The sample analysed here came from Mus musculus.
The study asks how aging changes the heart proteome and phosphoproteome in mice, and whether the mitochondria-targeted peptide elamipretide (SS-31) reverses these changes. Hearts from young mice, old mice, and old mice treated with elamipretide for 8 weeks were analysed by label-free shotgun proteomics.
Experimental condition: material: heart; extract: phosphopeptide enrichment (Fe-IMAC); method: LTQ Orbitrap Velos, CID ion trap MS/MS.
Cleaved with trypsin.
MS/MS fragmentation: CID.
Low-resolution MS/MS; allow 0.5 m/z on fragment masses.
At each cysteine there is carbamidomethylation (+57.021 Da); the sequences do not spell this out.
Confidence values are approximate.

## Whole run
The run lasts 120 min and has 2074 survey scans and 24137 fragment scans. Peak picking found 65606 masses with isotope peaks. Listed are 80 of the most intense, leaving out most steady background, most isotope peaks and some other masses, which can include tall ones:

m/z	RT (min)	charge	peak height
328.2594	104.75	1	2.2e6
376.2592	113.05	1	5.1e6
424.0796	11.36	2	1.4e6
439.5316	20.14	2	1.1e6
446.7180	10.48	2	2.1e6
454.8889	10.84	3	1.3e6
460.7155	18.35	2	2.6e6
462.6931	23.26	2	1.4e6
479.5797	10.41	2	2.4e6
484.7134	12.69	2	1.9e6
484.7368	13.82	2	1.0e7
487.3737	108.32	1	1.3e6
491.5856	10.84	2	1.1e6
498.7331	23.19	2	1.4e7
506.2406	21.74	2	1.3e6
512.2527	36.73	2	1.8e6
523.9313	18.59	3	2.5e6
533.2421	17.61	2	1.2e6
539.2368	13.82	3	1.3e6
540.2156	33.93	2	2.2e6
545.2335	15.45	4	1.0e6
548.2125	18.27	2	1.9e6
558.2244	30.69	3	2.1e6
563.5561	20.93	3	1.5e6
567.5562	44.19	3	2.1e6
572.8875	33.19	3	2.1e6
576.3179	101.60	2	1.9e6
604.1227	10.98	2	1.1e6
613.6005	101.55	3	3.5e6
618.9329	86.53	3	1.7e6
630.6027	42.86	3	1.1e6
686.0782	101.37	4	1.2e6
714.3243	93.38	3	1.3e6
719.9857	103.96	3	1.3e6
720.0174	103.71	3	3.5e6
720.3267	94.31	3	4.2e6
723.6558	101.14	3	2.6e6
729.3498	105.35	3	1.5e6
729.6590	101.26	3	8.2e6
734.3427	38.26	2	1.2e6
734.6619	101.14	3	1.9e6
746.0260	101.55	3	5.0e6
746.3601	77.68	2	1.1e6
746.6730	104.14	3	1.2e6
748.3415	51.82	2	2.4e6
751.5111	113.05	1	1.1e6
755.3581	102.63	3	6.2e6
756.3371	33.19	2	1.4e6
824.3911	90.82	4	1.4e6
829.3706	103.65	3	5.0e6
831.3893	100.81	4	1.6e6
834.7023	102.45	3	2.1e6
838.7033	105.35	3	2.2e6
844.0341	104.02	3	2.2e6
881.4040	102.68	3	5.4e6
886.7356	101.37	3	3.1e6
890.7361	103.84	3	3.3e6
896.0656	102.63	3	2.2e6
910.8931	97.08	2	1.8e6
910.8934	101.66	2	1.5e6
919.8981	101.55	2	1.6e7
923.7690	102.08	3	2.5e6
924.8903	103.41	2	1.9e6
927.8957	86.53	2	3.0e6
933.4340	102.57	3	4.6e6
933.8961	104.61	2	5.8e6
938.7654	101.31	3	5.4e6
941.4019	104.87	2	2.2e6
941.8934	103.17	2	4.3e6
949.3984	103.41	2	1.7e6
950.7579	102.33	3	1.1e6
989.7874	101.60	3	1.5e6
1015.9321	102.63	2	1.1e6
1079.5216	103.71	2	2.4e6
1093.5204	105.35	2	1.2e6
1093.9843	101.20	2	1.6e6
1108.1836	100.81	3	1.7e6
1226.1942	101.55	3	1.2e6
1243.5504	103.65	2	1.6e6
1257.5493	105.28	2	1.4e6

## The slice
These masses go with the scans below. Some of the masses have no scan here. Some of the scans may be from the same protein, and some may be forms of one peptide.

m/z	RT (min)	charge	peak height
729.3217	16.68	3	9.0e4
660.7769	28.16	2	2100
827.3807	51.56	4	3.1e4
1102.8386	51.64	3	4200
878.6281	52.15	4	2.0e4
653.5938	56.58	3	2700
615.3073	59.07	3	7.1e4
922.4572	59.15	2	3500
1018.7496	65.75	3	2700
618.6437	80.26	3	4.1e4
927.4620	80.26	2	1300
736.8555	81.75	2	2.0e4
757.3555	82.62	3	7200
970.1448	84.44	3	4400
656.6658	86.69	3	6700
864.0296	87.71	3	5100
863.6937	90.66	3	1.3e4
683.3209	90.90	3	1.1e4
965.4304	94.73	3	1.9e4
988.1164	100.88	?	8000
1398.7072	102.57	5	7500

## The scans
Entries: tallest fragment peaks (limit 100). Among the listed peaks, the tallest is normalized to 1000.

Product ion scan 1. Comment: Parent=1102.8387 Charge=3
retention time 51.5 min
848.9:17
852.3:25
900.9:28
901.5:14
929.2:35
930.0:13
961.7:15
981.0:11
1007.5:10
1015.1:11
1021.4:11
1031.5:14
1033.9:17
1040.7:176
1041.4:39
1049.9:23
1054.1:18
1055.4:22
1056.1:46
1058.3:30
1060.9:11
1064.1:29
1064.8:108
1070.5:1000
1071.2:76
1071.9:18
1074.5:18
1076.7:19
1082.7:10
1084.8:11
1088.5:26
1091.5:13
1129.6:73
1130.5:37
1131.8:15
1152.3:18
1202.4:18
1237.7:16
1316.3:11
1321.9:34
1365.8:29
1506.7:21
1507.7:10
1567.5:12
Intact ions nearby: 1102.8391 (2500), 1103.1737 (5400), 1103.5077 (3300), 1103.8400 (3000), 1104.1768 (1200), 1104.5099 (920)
Peptide call: TSTQCSPLESTGTRPPRPGS[+79.9663]PQACPNSSLR (strong, 90%)
Source protein: Proline rich basic protein 1 (Prob1, A0A087WR45)
Ion assignments: 1070.5: p-H3PO4+++, 1040.7: b20-H3PO4++, 1129.6: y10, 1130.5: y10 iso1, 929.2: b17++, 1321.9: y24++, 1058.3: y19++, 900.9: y16++, 1506.7: b14, 1507.7: b14 iso1

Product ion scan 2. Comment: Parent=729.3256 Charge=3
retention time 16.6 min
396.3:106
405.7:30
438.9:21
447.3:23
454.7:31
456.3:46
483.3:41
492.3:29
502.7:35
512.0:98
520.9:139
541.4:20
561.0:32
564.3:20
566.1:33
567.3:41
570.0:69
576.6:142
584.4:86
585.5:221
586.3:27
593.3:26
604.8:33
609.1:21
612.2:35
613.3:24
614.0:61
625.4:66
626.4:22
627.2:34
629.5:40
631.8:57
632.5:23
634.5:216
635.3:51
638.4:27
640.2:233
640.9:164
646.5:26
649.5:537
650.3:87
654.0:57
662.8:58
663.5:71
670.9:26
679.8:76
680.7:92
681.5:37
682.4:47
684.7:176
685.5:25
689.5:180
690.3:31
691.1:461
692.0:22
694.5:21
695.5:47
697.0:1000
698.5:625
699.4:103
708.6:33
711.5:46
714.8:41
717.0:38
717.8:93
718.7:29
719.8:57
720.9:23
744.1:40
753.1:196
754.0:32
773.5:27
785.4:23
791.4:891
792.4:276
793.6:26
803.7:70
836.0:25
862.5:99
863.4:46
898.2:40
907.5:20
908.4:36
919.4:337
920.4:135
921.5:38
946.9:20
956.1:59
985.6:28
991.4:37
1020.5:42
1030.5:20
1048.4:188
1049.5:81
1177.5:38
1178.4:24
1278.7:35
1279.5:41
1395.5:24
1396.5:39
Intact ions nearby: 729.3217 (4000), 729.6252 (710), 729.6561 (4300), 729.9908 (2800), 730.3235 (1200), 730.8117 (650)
Peptide call: RKES[+79.9663]TPETEEGAPTTSEEK (weak, 55%); or RKEST[+79.9663]PETEEGAPTTSEEK (weak, 40%)
Source protein: Small muscular protein (Smpx, Q9DC77)
Ion assignments, taking the likeliest candidate: 697.0: p-H3PO4+++, 791.4: y7, 698.5: b12++, 649.5: b12-H3PO4++, 919.4: y9, 792.4: y7 iso1, 640.2: y12++, 585.5: b10-H3PO4++, 634.5: b10++, 753.1: y14++, 1048.4: y10, 689.5: b12-H2O++, 520.9: b9-H3PO4++, 920.4: y9 iso1, 396.3: b3-H2O or y7++, 862.5: y8, 680.7: b18+++, 584.4: b5-H3PO4, 1049.5: y10 iso1, 614.0: b11-H3PO4++, 682.4: b5, 863.4: y8 iso1, 456.3: b8-H3PO4++, 483.3: b4-H3PO4, 1177.5: y11, 908.4: b7, 1278.7: y12, 405.7: b7-H3PO4++, 492.3: y4, 593.3: y5, 1395.5: b12, 1178.4: y11 iso1, 694.5: y6

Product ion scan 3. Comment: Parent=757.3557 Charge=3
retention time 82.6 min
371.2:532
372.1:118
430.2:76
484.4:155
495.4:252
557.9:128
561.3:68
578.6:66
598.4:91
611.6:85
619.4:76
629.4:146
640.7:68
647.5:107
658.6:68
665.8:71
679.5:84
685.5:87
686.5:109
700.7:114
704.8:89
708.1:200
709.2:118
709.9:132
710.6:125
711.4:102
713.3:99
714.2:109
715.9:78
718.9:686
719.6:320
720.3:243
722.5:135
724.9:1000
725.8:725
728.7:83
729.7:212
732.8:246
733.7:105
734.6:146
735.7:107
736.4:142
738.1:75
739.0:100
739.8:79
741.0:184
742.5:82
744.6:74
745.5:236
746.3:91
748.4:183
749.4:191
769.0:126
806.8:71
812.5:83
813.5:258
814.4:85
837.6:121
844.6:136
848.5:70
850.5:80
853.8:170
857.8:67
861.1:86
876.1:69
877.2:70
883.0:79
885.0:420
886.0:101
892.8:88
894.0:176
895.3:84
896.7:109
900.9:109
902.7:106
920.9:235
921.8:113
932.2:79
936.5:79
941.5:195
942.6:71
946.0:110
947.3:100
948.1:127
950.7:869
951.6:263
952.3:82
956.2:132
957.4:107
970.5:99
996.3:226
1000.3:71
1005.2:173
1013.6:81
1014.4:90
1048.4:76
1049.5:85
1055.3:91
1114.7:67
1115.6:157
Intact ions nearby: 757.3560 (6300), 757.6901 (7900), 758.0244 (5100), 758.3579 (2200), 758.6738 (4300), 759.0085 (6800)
Peptide call: TCPAPASGASLTS[+79.9663]PSASYIPVR (strong, 95%)
Source protein: Muscular LMNA-interacting protein (Mlip, Q5FW52)
Ion assignments: 724.9: p-H3PO4+++, 950.7: b19++, 371.2: y3, 885.0: b18-H2O++, 813.5: b9, 920.9: y18++, 894.0: b18++, 1005.2: y20++, 484.4: y4, 629.4: y11++ or y5-H2O, 557.9: b12++, 769.0: b16++, 372.1: y3 iso1, 647.5: y5, 814.4: b9 iso1, 812.5: b17++, 1013.6: b11, 715.9: y14-H3PO4++, 430.2: b4, 1048.4: b21++, 744.6: y15-H3PO4++, 640.7: b14-H3PO4++, 1114.7: b12

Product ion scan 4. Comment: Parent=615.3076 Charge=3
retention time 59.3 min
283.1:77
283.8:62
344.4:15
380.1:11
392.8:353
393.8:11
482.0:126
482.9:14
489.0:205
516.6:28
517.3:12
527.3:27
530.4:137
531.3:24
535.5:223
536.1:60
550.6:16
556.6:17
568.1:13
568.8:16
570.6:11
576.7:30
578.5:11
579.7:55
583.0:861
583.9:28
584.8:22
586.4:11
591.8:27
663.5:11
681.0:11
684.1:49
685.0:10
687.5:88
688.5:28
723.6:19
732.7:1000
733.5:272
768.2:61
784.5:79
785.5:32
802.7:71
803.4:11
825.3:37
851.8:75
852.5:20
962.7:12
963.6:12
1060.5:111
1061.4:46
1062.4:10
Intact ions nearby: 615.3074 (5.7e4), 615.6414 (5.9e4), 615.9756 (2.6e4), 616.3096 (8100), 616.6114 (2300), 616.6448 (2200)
Peptide call: AAS[+79.9663]APPTDRLPPASSLGR (very strong, 99%)
Source protein: Proline rich basic protein 1 (Prob1, A0A087WR45)
Ion assignments: 732.7: y14++, 583.0: p-H3PO4+++, 392.8: y8++, 535.5: y16-H3PO4+++, 489.0: y14+++, 530.4: b11-H3PO4++, 482.0: b10-H3PO4++, 1060.5: b10, 687.5: y7, 784.5: y8, 283.1: b4-H3PO4, 851.8: y16++, 802.7: y16-H3PO4++, 768.2: y15++, 579.7: b11++, 684.1: y13++, 1061.4: b10 iso1, 785.5: y8 iso1, 688.5: y7 iso1, 591.8: y17+++, 527.3: y10++

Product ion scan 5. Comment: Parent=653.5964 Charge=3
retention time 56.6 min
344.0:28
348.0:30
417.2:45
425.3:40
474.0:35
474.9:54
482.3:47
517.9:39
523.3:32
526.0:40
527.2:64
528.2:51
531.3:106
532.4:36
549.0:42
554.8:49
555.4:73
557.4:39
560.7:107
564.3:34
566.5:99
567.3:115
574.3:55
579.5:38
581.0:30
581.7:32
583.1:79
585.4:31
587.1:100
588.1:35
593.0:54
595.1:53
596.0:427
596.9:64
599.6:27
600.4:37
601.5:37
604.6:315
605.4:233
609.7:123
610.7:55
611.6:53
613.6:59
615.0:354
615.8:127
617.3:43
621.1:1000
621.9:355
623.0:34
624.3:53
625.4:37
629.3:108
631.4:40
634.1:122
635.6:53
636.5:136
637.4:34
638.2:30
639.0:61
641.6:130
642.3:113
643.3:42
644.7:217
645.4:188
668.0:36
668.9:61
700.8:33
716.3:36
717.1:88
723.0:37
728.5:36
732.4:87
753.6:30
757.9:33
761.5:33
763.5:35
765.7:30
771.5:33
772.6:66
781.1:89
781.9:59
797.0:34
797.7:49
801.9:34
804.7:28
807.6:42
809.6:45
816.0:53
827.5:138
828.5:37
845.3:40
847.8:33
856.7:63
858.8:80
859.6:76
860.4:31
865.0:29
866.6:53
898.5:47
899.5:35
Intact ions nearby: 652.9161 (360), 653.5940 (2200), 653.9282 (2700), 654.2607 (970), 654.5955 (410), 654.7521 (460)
Peptide call: [-17.0265]-QASEQNWANYS[+79.9663]AEQNR (moderate, 75%); or [-17.0265]-QASEQNWANY[+79.9663]SAEQNR (very weak, 20%)
Source protein: Gap junction alpha-1 protein (Gja1, P23242)
Ion assignments, taking the likeliest candidate: 621.1: p-H3PO4+++, 827.5: b7, 531.3: y8++, 566.5: y9++, 781.1: y12++, 717.1: y11++, 527.2: b5, 417.2: y3, 617.3: y5, 828.5: b7 iso1

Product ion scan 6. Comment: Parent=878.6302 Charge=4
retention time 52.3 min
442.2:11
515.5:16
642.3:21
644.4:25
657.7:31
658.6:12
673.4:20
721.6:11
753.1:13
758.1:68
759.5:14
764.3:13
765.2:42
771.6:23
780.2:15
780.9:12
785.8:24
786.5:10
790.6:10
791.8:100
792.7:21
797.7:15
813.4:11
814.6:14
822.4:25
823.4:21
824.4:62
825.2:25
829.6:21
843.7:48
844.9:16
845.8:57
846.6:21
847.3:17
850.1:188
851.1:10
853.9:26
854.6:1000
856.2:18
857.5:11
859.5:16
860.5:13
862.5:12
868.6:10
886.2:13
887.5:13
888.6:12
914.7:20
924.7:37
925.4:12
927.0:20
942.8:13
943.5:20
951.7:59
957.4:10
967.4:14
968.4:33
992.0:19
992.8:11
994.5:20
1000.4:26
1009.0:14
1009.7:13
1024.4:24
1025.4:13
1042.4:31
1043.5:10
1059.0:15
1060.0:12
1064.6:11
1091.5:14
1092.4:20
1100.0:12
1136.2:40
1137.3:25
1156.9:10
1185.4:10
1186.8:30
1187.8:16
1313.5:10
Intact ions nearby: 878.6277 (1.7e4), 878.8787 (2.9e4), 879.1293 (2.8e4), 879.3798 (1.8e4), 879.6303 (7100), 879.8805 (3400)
Peptide call: [-17.0265]-QKSDAEEDGVTGS[+79.9663]QDEEDSKPKAEEDEILNR (moderate, 70%); or [-17.0265]-QKSDAEEDGVT[+79.9663]GSQDEEDSKPKAEEDEILNR (very weak, 20%); or [-17.0265]-QKSDAEEDGVTGSQDEEDS[+79.9663]KPKAEEDEILNR (very weak, 5%)
Source protein: Calnexin (Canx, P35564)
Ion assignments, taking the likeliest candidate: 854.6: p-H3PO4++++, 791.8: y21-H3PO4+++, 1136.2: y20-H3PO4++, 1042.4: b10, 1186.8: y21-H3PO4++, 644.4: y5, 822.4: y14++, 642.3: b6, 1043.5: b10 iso1

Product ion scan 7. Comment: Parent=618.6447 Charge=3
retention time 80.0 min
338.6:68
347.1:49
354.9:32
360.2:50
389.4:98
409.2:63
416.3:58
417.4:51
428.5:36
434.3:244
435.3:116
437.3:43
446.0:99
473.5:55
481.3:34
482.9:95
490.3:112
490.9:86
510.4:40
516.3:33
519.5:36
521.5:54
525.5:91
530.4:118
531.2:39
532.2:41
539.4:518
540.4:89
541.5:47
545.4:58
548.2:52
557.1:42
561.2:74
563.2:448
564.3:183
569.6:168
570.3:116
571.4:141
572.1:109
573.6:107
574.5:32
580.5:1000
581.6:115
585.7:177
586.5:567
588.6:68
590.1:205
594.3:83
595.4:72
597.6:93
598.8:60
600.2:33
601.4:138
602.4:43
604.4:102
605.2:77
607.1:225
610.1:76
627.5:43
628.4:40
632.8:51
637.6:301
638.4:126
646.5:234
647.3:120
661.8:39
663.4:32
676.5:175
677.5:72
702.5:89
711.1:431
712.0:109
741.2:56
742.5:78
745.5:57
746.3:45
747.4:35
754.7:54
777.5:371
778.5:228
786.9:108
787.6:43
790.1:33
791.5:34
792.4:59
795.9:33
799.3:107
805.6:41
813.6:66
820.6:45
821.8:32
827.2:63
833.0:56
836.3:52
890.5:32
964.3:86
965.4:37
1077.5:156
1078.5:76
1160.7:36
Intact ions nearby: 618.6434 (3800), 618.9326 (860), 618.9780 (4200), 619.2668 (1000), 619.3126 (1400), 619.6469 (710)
Peptide call: TRPPS[+79.9663]PTFITIESTAR (strong, 85%); or T[+79.9663]RPPSPTFITIESTAR (very weak, 10%)
Source protein: Xin actin-binding repeat-containing protein 2 (Xirp2, Q4U4S6)
Ion assignments, taking the likeliest candidate: 586.5: p-H3PO4+++, 539.4: b9++, 563.2: y5, 711.1: b12++, 777.5: y7, 637.6: b11-H2O++, 434.3: y4, 646.5: b11++, 778.5: y7 iso1, 590.1: b10++, 564.3: y5 iso1, 676.5: y6, 1077.5: b9, 530.4: b9-H2O++, 490.3: b9-H3PO4++, 799.3: b7-H2O or y14++, 446.0: y8++, 389.4: y7++, 482.9: b8++, 597.6: b11-H3PO4++, 964.3: b8, 1078.5: b9 iso1, 677.5: y6 iso1, 416.3: y4-H2O, 360.2: b7-H3PO4++, 347.1: y3, 965.4: b8 iso1, 519.5: y9++, 791.5: b15-H3PO4++, 890.5: y8

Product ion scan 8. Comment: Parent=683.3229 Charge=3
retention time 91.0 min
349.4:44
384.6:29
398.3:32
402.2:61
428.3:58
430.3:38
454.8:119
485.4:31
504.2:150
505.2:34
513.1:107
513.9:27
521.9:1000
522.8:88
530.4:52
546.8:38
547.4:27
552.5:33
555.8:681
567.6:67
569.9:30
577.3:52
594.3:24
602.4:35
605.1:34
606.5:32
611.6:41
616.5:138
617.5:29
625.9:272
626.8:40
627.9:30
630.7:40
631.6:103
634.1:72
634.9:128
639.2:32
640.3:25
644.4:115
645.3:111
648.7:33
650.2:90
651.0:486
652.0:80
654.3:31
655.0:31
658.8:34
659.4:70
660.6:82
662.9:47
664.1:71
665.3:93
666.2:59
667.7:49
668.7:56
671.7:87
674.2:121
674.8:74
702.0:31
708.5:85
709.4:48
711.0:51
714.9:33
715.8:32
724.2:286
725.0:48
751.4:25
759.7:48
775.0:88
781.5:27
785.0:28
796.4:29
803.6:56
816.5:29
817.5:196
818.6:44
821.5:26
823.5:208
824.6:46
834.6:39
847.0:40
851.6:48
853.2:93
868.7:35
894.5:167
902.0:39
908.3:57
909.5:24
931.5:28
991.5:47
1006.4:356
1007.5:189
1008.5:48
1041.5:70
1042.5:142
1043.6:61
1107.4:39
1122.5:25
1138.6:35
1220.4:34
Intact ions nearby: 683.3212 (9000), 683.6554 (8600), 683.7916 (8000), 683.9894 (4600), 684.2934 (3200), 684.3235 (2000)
Peptide call: RT[+79.9663]PS[+79.9663]PPPLPQWTQGVAR (very strong, 99%)
Source protein: Proline rich basic protein 1 (Prob1, A0A087WR45)
Ion assignments: 521.9: y9++, 651.0: p-H3PO4+++, 1006.4: b8, 724.2: y13++, 817.5: y7, 1007.5: b8 iso1, 504.2: b4-H3PO4 or b8++, 1042.5: y9, 616.5: b10++, 454.8: b8-H3PO4++, 631.6: y6, 853.2: b15-H3PO4++, 775.0: b13-H3PO4++, 660.6: b11-H3PO4++, 567.6: b10-H3PO4++, 402.2: y4, 1043.6: y9 iso1, 803.6: b14-H3PO4++, 530.4: y5, 711.0: b12-H3PO4++, 818.6: y7 iso1, 796.4: b6

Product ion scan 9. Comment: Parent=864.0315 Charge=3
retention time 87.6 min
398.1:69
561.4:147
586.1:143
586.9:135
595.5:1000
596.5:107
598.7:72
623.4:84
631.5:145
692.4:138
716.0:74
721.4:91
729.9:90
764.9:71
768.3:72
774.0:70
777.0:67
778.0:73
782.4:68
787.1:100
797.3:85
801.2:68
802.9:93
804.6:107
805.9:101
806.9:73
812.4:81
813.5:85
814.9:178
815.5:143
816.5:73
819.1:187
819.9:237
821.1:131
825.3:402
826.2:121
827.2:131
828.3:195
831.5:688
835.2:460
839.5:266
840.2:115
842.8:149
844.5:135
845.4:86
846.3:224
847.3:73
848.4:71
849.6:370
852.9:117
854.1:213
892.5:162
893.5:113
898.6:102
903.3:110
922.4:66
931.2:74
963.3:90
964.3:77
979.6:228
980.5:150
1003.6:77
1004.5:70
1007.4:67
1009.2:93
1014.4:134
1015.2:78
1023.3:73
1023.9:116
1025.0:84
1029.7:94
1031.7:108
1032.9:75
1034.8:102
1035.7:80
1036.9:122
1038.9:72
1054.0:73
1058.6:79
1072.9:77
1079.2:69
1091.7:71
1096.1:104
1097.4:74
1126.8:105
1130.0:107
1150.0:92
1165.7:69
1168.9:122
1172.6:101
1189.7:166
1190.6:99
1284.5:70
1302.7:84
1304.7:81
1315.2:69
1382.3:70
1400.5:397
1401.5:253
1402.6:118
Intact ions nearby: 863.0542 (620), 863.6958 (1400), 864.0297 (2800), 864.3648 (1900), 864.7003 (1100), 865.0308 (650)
Peptide call: YAYFN[+0.9840]GCSS[+79.9663]PTAPLSPM[+15.9949]SPPGYK at M+1 (very weak, 35%)
Source protein: Gap junction alpha-1 protein (Gja1, P23242), if the peptide is right
Ion assignments: 595.5: y11++, 831.5: p-H3PO4+++, 1400.5: b12, 849.6: b15++, 1401.5: b12 iso1, 979.6: y9, 1189.7: y11, 892.5: y8, 980.5: y9 iso1, 561.4: y5, 893.5: y8 iso1, 1172.6: y11-NH3, 805.9: b14++, 1190.6: y11 iso1, 729.9: y14++, 813.5: y15++, 1091.7: b21-H3PO4++, 922.4: b17-H3PO4++

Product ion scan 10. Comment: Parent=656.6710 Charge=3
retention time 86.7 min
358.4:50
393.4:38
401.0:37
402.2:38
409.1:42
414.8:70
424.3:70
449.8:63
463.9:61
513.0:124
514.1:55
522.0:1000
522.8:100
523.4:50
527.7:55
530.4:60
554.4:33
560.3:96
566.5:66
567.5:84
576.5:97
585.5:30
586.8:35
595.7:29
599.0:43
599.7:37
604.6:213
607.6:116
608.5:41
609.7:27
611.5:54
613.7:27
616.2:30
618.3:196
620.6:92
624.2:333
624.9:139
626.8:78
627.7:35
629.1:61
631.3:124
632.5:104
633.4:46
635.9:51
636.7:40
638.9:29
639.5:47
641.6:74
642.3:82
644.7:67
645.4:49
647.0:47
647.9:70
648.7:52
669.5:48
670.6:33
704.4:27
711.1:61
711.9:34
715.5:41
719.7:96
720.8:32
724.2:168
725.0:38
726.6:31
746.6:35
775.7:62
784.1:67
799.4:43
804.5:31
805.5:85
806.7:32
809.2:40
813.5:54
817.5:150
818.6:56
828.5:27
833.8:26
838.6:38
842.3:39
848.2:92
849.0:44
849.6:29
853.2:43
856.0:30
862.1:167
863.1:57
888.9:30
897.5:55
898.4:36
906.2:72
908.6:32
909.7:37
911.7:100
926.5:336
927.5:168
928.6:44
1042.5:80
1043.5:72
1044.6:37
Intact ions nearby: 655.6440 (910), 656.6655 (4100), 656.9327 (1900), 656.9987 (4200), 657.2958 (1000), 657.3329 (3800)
Compared with scan 8, this peptide measures about 79.96 Da lighter. The peaks in common include scan 8's y4, y6, y7, y9 and y13++. Shifted by that mass, divided by the ion's charge: scan 8's b8 to 926.5, b10++ to 576.5.
Peptide call: RTPS[+79.9663]PPPLPQWTQGVAR (moderate, 75%); or RT[+79.9663]PSPPPLPQWTQGVAR (very weak, 15%)
Source protein: Proline rich basic protein 1 (Prob1, A0A087WR45)
Ion assignments, taking the likeliest candidate: 522.0: y9++ or b4, 926.5: b8, 624.2: p-H3PO4+++, 724.2: y13++, 927.5: b8 iso1, 862.1: b15++, 817.5: y7, 631.3: y6, 576.5: b10++, 719.7: b12++, 620.6: b11-H3PO4++, 567.5: b10-H2O++, 1042.5: y9, 424.3: b4-H3PO4, 414.8: b8-H3PO4++, 818.6: y7 iso1, 402.2: y4

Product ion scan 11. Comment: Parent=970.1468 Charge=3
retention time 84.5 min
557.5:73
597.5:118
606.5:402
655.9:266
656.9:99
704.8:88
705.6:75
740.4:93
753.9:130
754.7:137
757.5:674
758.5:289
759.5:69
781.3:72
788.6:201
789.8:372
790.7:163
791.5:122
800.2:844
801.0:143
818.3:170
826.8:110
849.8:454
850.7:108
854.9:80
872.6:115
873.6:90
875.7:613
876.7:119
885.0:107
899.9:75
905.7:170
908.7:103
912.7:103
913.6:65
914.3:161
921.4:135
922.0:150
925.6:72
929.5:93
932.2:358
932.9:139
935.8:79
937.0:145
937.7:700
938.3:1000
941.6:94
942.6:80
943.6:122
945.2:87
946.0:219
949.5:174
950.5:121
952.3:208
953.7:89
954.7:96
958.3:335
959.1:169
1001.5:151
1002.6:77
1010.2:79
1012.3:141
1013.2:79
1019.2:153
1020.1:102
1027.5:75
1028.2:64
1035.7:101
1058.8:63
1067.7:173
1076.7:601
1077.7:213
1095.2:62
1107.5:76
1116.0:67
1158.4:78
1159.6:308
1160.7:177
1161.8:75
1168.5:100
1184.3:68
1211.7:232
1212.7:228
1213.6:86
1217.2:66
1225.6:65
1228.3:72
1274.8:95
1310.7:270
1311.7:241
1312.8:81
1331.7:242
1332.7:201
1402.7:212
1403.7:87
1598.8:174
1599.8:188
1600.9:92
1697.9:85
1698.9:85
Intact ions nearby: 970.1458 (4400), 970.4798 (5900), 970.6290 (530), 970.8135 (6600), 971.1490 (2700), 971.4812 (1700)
Peptide call: LGS[+79.9663]PARHSPLDVPVAGDGTEDPSLTALR (moderate, 65%); or LGSPARHS[+79.9663]PLDVPVAGDGTEDPSLTALR (very weak, 25%)
Source protein: Palmdelphin (Palmd, Q9JHU2)
Ion assignments, taking the likeliest candidate: 800.2: y16++, 937.7: p-H3PO4+++, 757.5: y7, 875.7: b17++, 1076.7: b21++, 849.8: y17++, 606.5: b11++, 789.8: b15++, 1159.6: y11, 758.5: y7 iso1, 1310.7: b12, 1331.7: y13, 1311.7: b12 iso1, 1211.7: b11, 1402.7: y14, 1332.7: y13 iso1, 1599.8: y16 iso1, 1160.7: y11 iso1, 1598.8: y16, 1067.7: b21-H2O++, 818.3: b16++ or b25-H3PO4+++, 905.7: b19-H3PO4++, 1019.2: b20++, 1001.5: y9, 1012.3: y20++, 753.9: b14++, 872.6: y8, 954.7: b19++ or y19-H2O++, 1274.8: y12, 740.4: y7-NH3 or b15-H3PO4++, 1403.7: y14 iso1, 1697.9: y17, 1698.9: y17 iso1, 854.9: b18-H3PO4++, 1010.2: b20-H2O++, 1002.6: y9 iso1, 1027.5: b21-H3PO4++, 557.5: b11-H3PO4++, 1116.0: b22-H2O++

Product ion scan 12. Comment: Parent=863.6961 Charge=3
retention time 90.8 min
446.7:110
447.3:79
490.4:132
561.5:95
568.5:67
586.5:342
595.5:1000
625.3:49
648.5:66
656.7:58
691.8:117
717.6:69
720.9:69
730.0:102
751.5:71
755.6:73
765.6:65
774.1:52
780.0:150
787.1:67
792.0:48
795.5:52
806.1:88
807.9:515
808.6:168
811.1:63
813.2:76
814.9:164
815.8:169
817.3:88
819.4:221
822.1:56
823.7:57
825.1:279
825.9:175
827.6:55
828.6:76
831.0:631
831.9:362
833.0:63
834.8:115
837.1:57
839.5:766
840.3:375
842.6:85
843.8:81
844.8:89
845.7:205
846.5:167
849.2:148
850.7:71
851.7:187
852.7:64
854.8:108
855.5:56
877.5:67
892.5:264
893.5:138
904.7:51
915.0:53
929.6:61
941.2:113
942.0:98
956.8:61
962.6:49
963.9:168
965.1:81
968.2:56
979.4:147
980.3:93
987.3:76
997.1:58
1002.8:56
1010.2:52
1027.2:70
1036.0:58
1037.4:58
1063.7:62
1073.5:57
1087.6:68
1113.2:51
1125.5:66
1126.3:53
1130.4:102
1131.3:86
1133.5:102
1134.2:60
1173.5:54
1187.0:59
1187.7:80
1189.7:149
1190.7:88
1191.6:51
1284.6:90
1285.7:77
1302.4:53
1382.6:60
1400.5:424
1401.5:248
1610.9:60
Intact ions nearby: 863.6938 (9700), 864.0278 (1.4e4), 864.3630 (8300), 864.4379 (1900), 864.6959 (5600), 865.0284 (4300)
Peptide call: YAYFN[+0.9840]GCSS[+79.9663]PTAPLSPM[+15.9949]SPPGYK (moderate, 80%)
Source protein: Gap junction alpha-1 protein (Gja1, P23242), if the peptide is right
Ion assignments: 595.5: y11++, 831.0: p-H3PO4+++, 807.9: y16-H3PO4++, 1400.5: b12, 586.5: y11-H2O++, 892.5: y8, 1401.5: b12 iso1, 1189.7: y11, 979.4: y9, 893.5: y8 iso1, 490.4: y9++, 691.8: b12-H2O++, 446.7: y8++, 1130.4: b10-H3PO4, 730.0: y14++, 561.5: y5, 980.3: y9 iso1, 806.1: b14++, 1190.7: y11 iso1, 648.5: y6, 795.5: y7

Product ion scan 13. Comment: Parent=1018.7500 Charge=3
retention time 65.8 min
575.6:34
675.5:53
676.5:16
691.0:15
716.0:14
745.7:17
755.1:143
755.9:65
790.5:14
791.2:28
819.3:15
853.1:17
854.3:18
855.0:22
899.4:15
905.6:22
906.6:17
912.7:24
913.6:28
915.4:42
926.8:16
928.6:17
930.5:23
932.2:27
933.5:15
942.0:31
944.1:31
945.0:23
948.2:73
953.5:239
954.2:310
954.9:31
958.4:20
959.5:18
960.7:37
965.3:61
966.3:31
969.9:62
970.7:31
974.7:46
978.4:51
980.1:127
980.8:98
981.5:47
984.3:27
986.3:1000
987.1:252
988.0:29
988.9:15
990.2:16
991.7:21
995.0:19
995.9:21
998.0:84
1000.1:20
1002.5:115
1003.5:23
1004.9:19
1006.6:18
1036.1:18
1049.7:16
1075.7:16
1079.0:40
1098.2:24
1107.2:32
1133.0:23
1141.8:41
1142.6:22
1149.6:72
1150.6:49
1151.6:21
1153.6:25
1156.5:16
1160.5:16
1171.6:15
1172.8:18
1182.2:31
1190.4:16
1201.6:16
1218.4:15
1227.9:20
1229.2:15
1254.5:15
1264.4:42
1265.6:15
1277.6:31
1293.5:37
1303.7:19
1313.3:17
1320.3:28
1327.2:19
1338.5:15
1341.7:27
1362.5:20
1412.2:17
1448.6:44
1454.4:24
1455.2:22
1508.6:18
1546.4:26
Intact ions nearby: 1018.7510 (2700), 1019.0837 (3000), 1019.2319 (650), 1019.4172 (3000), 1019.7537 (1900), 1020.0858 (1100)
Peptide call: M[+15.9949]GQAGS[+79.9663]TISNS[+79.9663]HAQPFDFPDDSQNAKK (very weak, 30%); or M[+15.9949]GQAGS[+79.9663]TIS[+79.9663]NSHAQPFDFPDDSQNAKK (very weak, 25%); or M[+15.9949]GQAGSTIS[+79.9663]NS[+79.9663]HAQPFDFPDDSQNAKK (very weak, 15%); or M[+15.9949]GQAGS[+79.9663]T[+79.9663]ISNSHAQPFDFPDDSQNAKK (very weak, 10%)
Source protein: Gap junction alpha-1 protein (Gja1, P23242), if the peptide is right
Ion assignments, taking the likeliest candidate: 986.3: p-H3PO4+++, 953.5: b17++, 755.1: y13++, 1002.5: y9, 1149.6: y10, 675.5: y6, 1150.6: y10 iso1, 1448.6: b14-H3PO4, 1141.8: b21-H3PO4++, 1107.2: y19++, 1341.7: b25-H3PO4++, 1546.4: b14, 1133.0: b20++, 1003.5: y9 iso1, 905.6: y8, 676.5: y6 iso1

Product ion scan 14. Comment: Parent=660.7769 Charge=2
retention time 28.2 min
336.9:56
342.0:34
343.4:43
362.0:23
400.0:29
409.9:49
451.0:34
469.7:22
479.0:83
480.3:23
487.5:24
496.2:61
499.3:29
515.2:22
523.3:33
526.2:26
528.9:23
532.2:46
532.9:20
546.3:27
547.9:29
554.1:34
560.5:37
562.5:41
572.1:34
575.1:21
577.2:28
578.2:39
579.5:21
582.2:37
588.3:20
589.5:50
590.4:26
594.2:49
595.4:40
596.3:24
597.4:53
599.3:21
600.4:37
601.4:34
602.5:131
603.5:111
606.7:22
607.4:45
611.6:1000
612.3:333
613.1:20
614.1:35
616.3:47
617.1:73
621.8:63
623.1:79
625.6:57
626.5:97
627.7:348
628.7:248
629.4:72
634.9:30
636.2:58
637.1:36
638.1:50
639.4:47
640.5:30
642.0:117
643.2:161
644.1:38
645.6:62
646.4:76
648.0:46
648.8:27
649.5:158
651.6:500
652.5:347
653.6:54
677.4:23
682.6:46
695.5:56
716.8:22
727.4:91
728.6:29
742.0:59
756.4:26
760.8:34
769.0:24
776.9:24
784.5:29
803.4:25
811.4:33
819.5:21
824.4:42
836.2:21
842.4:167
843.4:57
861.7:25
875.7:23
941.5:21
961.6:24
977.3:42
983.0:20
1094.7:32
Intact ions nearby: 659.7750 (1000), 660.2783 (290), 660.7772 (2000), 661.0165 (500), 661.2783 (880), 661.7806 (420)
Peptide call: S[+79.9663]PDVDTPEQPR (very strong, 98%)
Source protein: Proline rich basic protein 1 (Prob1, A0A087WR45)
Ion assignments: 611.6: p-H3PO4++, 651.6: p-H2O++, 842.4: y7, 626.5: y5, 727.4: y6, 479.0: b4, 496.2: b5-H3PO4, 843.4: y7 iso1, 597.4: b6-H3PO4, 594.2: b5, 824.4: y7-H2O, 728.6: y6 iso1, 941.5: y8

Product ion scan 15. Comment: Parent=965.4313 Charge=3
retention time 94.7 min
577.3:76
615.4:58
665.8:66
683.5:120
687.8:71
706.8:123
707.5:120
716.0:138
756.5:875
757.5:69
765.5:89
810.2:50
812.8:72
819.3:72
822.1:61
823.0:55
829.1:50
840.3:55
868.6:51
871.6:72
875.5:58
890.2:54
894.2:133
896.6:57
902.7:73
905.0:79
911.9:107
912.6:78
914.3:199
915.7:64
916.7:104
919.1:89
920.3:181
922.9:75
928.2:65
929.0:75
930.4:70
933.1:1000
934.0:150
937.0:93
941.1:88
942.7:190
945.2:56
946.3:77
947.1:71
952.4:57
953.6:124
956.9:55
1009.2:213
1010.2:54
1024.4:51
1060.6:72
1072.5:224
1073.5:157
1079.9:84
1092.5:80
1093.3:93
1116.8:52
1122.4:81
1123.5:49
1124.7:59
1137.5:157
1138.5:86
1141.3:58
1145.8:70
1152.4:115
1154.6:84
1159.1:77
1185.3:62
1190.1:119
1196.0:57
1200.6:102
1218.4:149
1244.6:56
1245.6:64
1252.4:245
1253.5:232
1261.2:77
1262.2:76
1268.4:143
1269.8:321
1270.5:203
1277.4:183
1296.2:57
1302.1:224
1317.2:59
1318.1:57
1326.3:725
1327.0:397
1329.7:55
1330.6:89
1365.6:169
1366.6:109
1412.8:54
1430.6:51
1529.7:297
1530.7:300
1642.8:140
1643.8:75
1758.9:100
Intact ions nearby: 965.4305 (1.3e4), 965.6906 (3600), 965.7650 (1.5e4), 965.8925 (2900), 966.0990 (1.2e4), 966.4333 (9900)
Peptide call: [-17.0265]-QASQFHQYVQETVIDS[+79.9663]PEEEELPK (very strong, 99%)
Source protein: Xin actin-binding repeat-containing protein 2 (Xirp2, Q4U4S6)
Ion assignments: 933.1: p-H3PO4+++, 756.5: b13-H2O++, 1326.3: b22++, 1269.8: b21++, 1530.7: b13 iso1, 1529.7: b13, 1252.4: y10, 1253.5: y10 iso1, 1072.5: b9, 1277.4: b22-H3PO4++, 1365.6: y11, 1073.5: b9 iso1, 1137.5: y9, 1642.8: b14, 716.0: b12++, 706.8: b12-H2O++, 683.5: y11++, 911.9: y15++, 1200.6: b10, 765.5: b13++, 1138.5: y9 iso1, 1154.6: y10-H3PO4, 912.6: y16-H3PO4++, 1643.8: b14 iso1, 822.1: b14++, 615.4: y5, 1196.0: b20-H2O++, 1329.7: b11, 1430.6: b12

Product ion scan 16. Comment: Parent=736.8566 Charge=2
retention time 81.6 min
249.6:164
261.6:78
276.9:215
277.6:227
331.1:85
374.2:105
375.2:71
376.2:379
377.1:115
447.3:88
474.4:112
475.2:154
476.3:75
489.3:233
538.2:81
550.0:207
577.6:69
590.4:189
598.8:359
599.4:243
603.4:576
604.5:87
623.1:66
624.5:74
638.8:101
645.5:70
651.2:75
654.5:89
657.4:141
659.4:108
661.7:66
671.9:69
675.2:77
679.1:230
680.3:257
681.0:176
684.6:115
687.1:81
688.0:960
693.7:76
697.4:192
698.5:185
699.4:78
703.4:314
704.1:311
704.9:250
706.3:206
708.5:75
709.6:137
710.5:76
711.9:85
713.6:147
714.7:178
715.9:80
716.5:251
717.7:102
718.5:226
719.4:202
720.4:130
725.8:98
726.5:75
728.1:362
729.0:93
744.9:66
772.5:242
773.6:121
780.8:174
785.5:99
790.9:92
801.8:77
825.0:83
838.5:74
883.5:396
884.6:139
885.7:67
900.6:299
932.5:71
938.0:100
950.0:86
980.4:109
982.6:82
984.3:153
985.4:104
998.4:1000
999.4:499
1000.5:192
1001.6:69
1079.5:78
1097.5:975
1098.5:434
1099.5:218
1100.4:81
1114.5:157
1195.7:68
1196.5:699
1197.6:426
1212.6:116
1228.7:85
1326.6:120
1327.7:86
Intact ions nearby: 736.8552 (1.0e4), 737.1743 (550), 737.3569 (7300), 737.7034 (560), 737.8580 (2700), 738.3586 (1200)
Peptide call: LYVVDS[+79.9663]INDLNK (very strong, 99%)
Source protein: Leucine-rich single-pass membrane protein 1 (Lsmem1, Q3UQS2)
Ion assignments: 998.4: y8, 1097.5: y9, 688.0: p-H3PO4++, 1196.5: y10, 603.4: y5, 999.4: y8 iso1, 1098.5: y9 iso1, 1197.6: y10 iso1, 883.5: y7, 376.2: b3, 728.1: p-H2O++, 598.8: y10++, 680.3: y11++, 716.5: y6, 772.5: b7-H3PO4, 489.3: y4, 590.4: b5, 1114.5: b10-H3PO4, 475.2: b4, 884.6: y7 iso1, 773.6: b7-H3PO4 iso1, 1326.6: b11, 1212.6: b10, 377.1: b3 iso1, 659.4: b6-H3PO4, 374.2: y3, 717.7: y6 iso1, 785.5: y7-H3PO4, 447.3: a4, 604.5: y5 iso1, 1327.7: b11 iso1, 1228.7: b11-H3PO4, 1079.5: y9-H2O

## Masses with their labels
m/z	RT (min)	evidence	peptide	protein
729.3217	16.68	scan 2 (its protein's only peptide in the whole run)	RKES[+79.9663]TPETEEGAPTTSEEK (site uncertain)	Smpx (rests on one peptide)
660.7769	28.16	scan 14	S[+79.9663]PDVDTPEQPR	Prob1
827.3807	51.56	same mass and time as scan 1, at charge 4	TSTQCSPLESTGTRPPRPGS[+79.9663]PQACPNSSLR	Prob1
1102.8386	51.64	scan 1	TSTQCSPLESTGTRPPRPGS[+79.9663]PQACPNSSLR	Prob1
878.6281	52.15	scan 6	[-17.0265]-QKSDAEEDGVTGS[+79.9663]QDEEDSKPKAEEDEILNR (site uncertain)	Canx
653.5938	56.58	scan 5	[-17.0265]-QASEQNWANYS[+79.9663]AEQNR (site uncertain)	Gja1
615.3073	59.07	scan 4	AAS[+79.9663]APPTDRLPPASSLGR	Prob1
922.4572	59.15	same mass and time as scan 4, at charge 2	AAS[+79.9663]APPTDRLPPASSLGR	Prob1
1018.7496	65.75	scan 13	M[+15.9949]GQAGS[+79.9663]TISNS[+79.9663]HAQPFDFPDDSQNAKK (only a guess)	Gja1, if the peptide is right
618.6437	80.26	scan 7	TRPPS[+79.9663]PTFITIESTAR (site uncertain)	Xirp2
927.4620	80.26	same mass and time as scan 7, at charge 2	TRPPS[+79.9663]PTFITIESTAR (site uncertain)	Xirp2
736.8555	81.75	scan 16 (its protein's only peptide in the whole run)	LYVVDS[+79.9663]INDLNK	Lsmem1 (rests on one peptide)
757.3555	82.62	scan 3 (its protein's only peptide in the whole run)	TCPAPASGASLTS[+79.9663]PSASYIPVR	Mlip (rests on one peptide)
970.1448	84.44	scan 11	LGS[+79.9663]PARHSPLDVPVAGDGTEDPSLTALR (site uncertain)	Palmd
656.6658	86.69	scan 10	RTPS[+79.9663]PPPLPQWTQGVAR (site uncertain)	Prob1
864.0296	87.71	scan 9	YAYFN[+0.9840]GCSS[+79.9663]PTAPLSPM[+15.9949]SPPGYK at M+1 (only a guess)	Gja1, if the peptide is right
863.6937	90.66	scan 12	YAYFN[+0.9840]GCSS[+79.9663]PTAPLSPM[+15.9949]SPPGYK (uncertain)	Gja1, if the peptide is right
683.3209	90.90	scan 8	RT[+79.9663]PS[+79.9663]PPPLPQWTQGVAR	Prob1
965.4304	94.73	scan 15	[-17.0265]-QASQFHQYVQETVIDS[+79.9663]PEEEELPK	Xirp2
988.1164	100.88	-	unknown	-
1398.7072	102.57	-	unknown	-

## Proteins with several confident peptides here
- Scans 1, 4, 8, 10 and 14: 4 peptides of Proline rich basic protein 1 (Prob1, A0A087WR45). These scans cover residues 448-464, 576-586, 779-808 and 846-863 of its 1010 residues.
- Scans 7 and 15: 2 peptides of Xin actin-binding repeat-containing protein 2 (Xirp2, Q4U4S6). These scans cover residues 108-131 and 2856-2871 of its 3784 residues.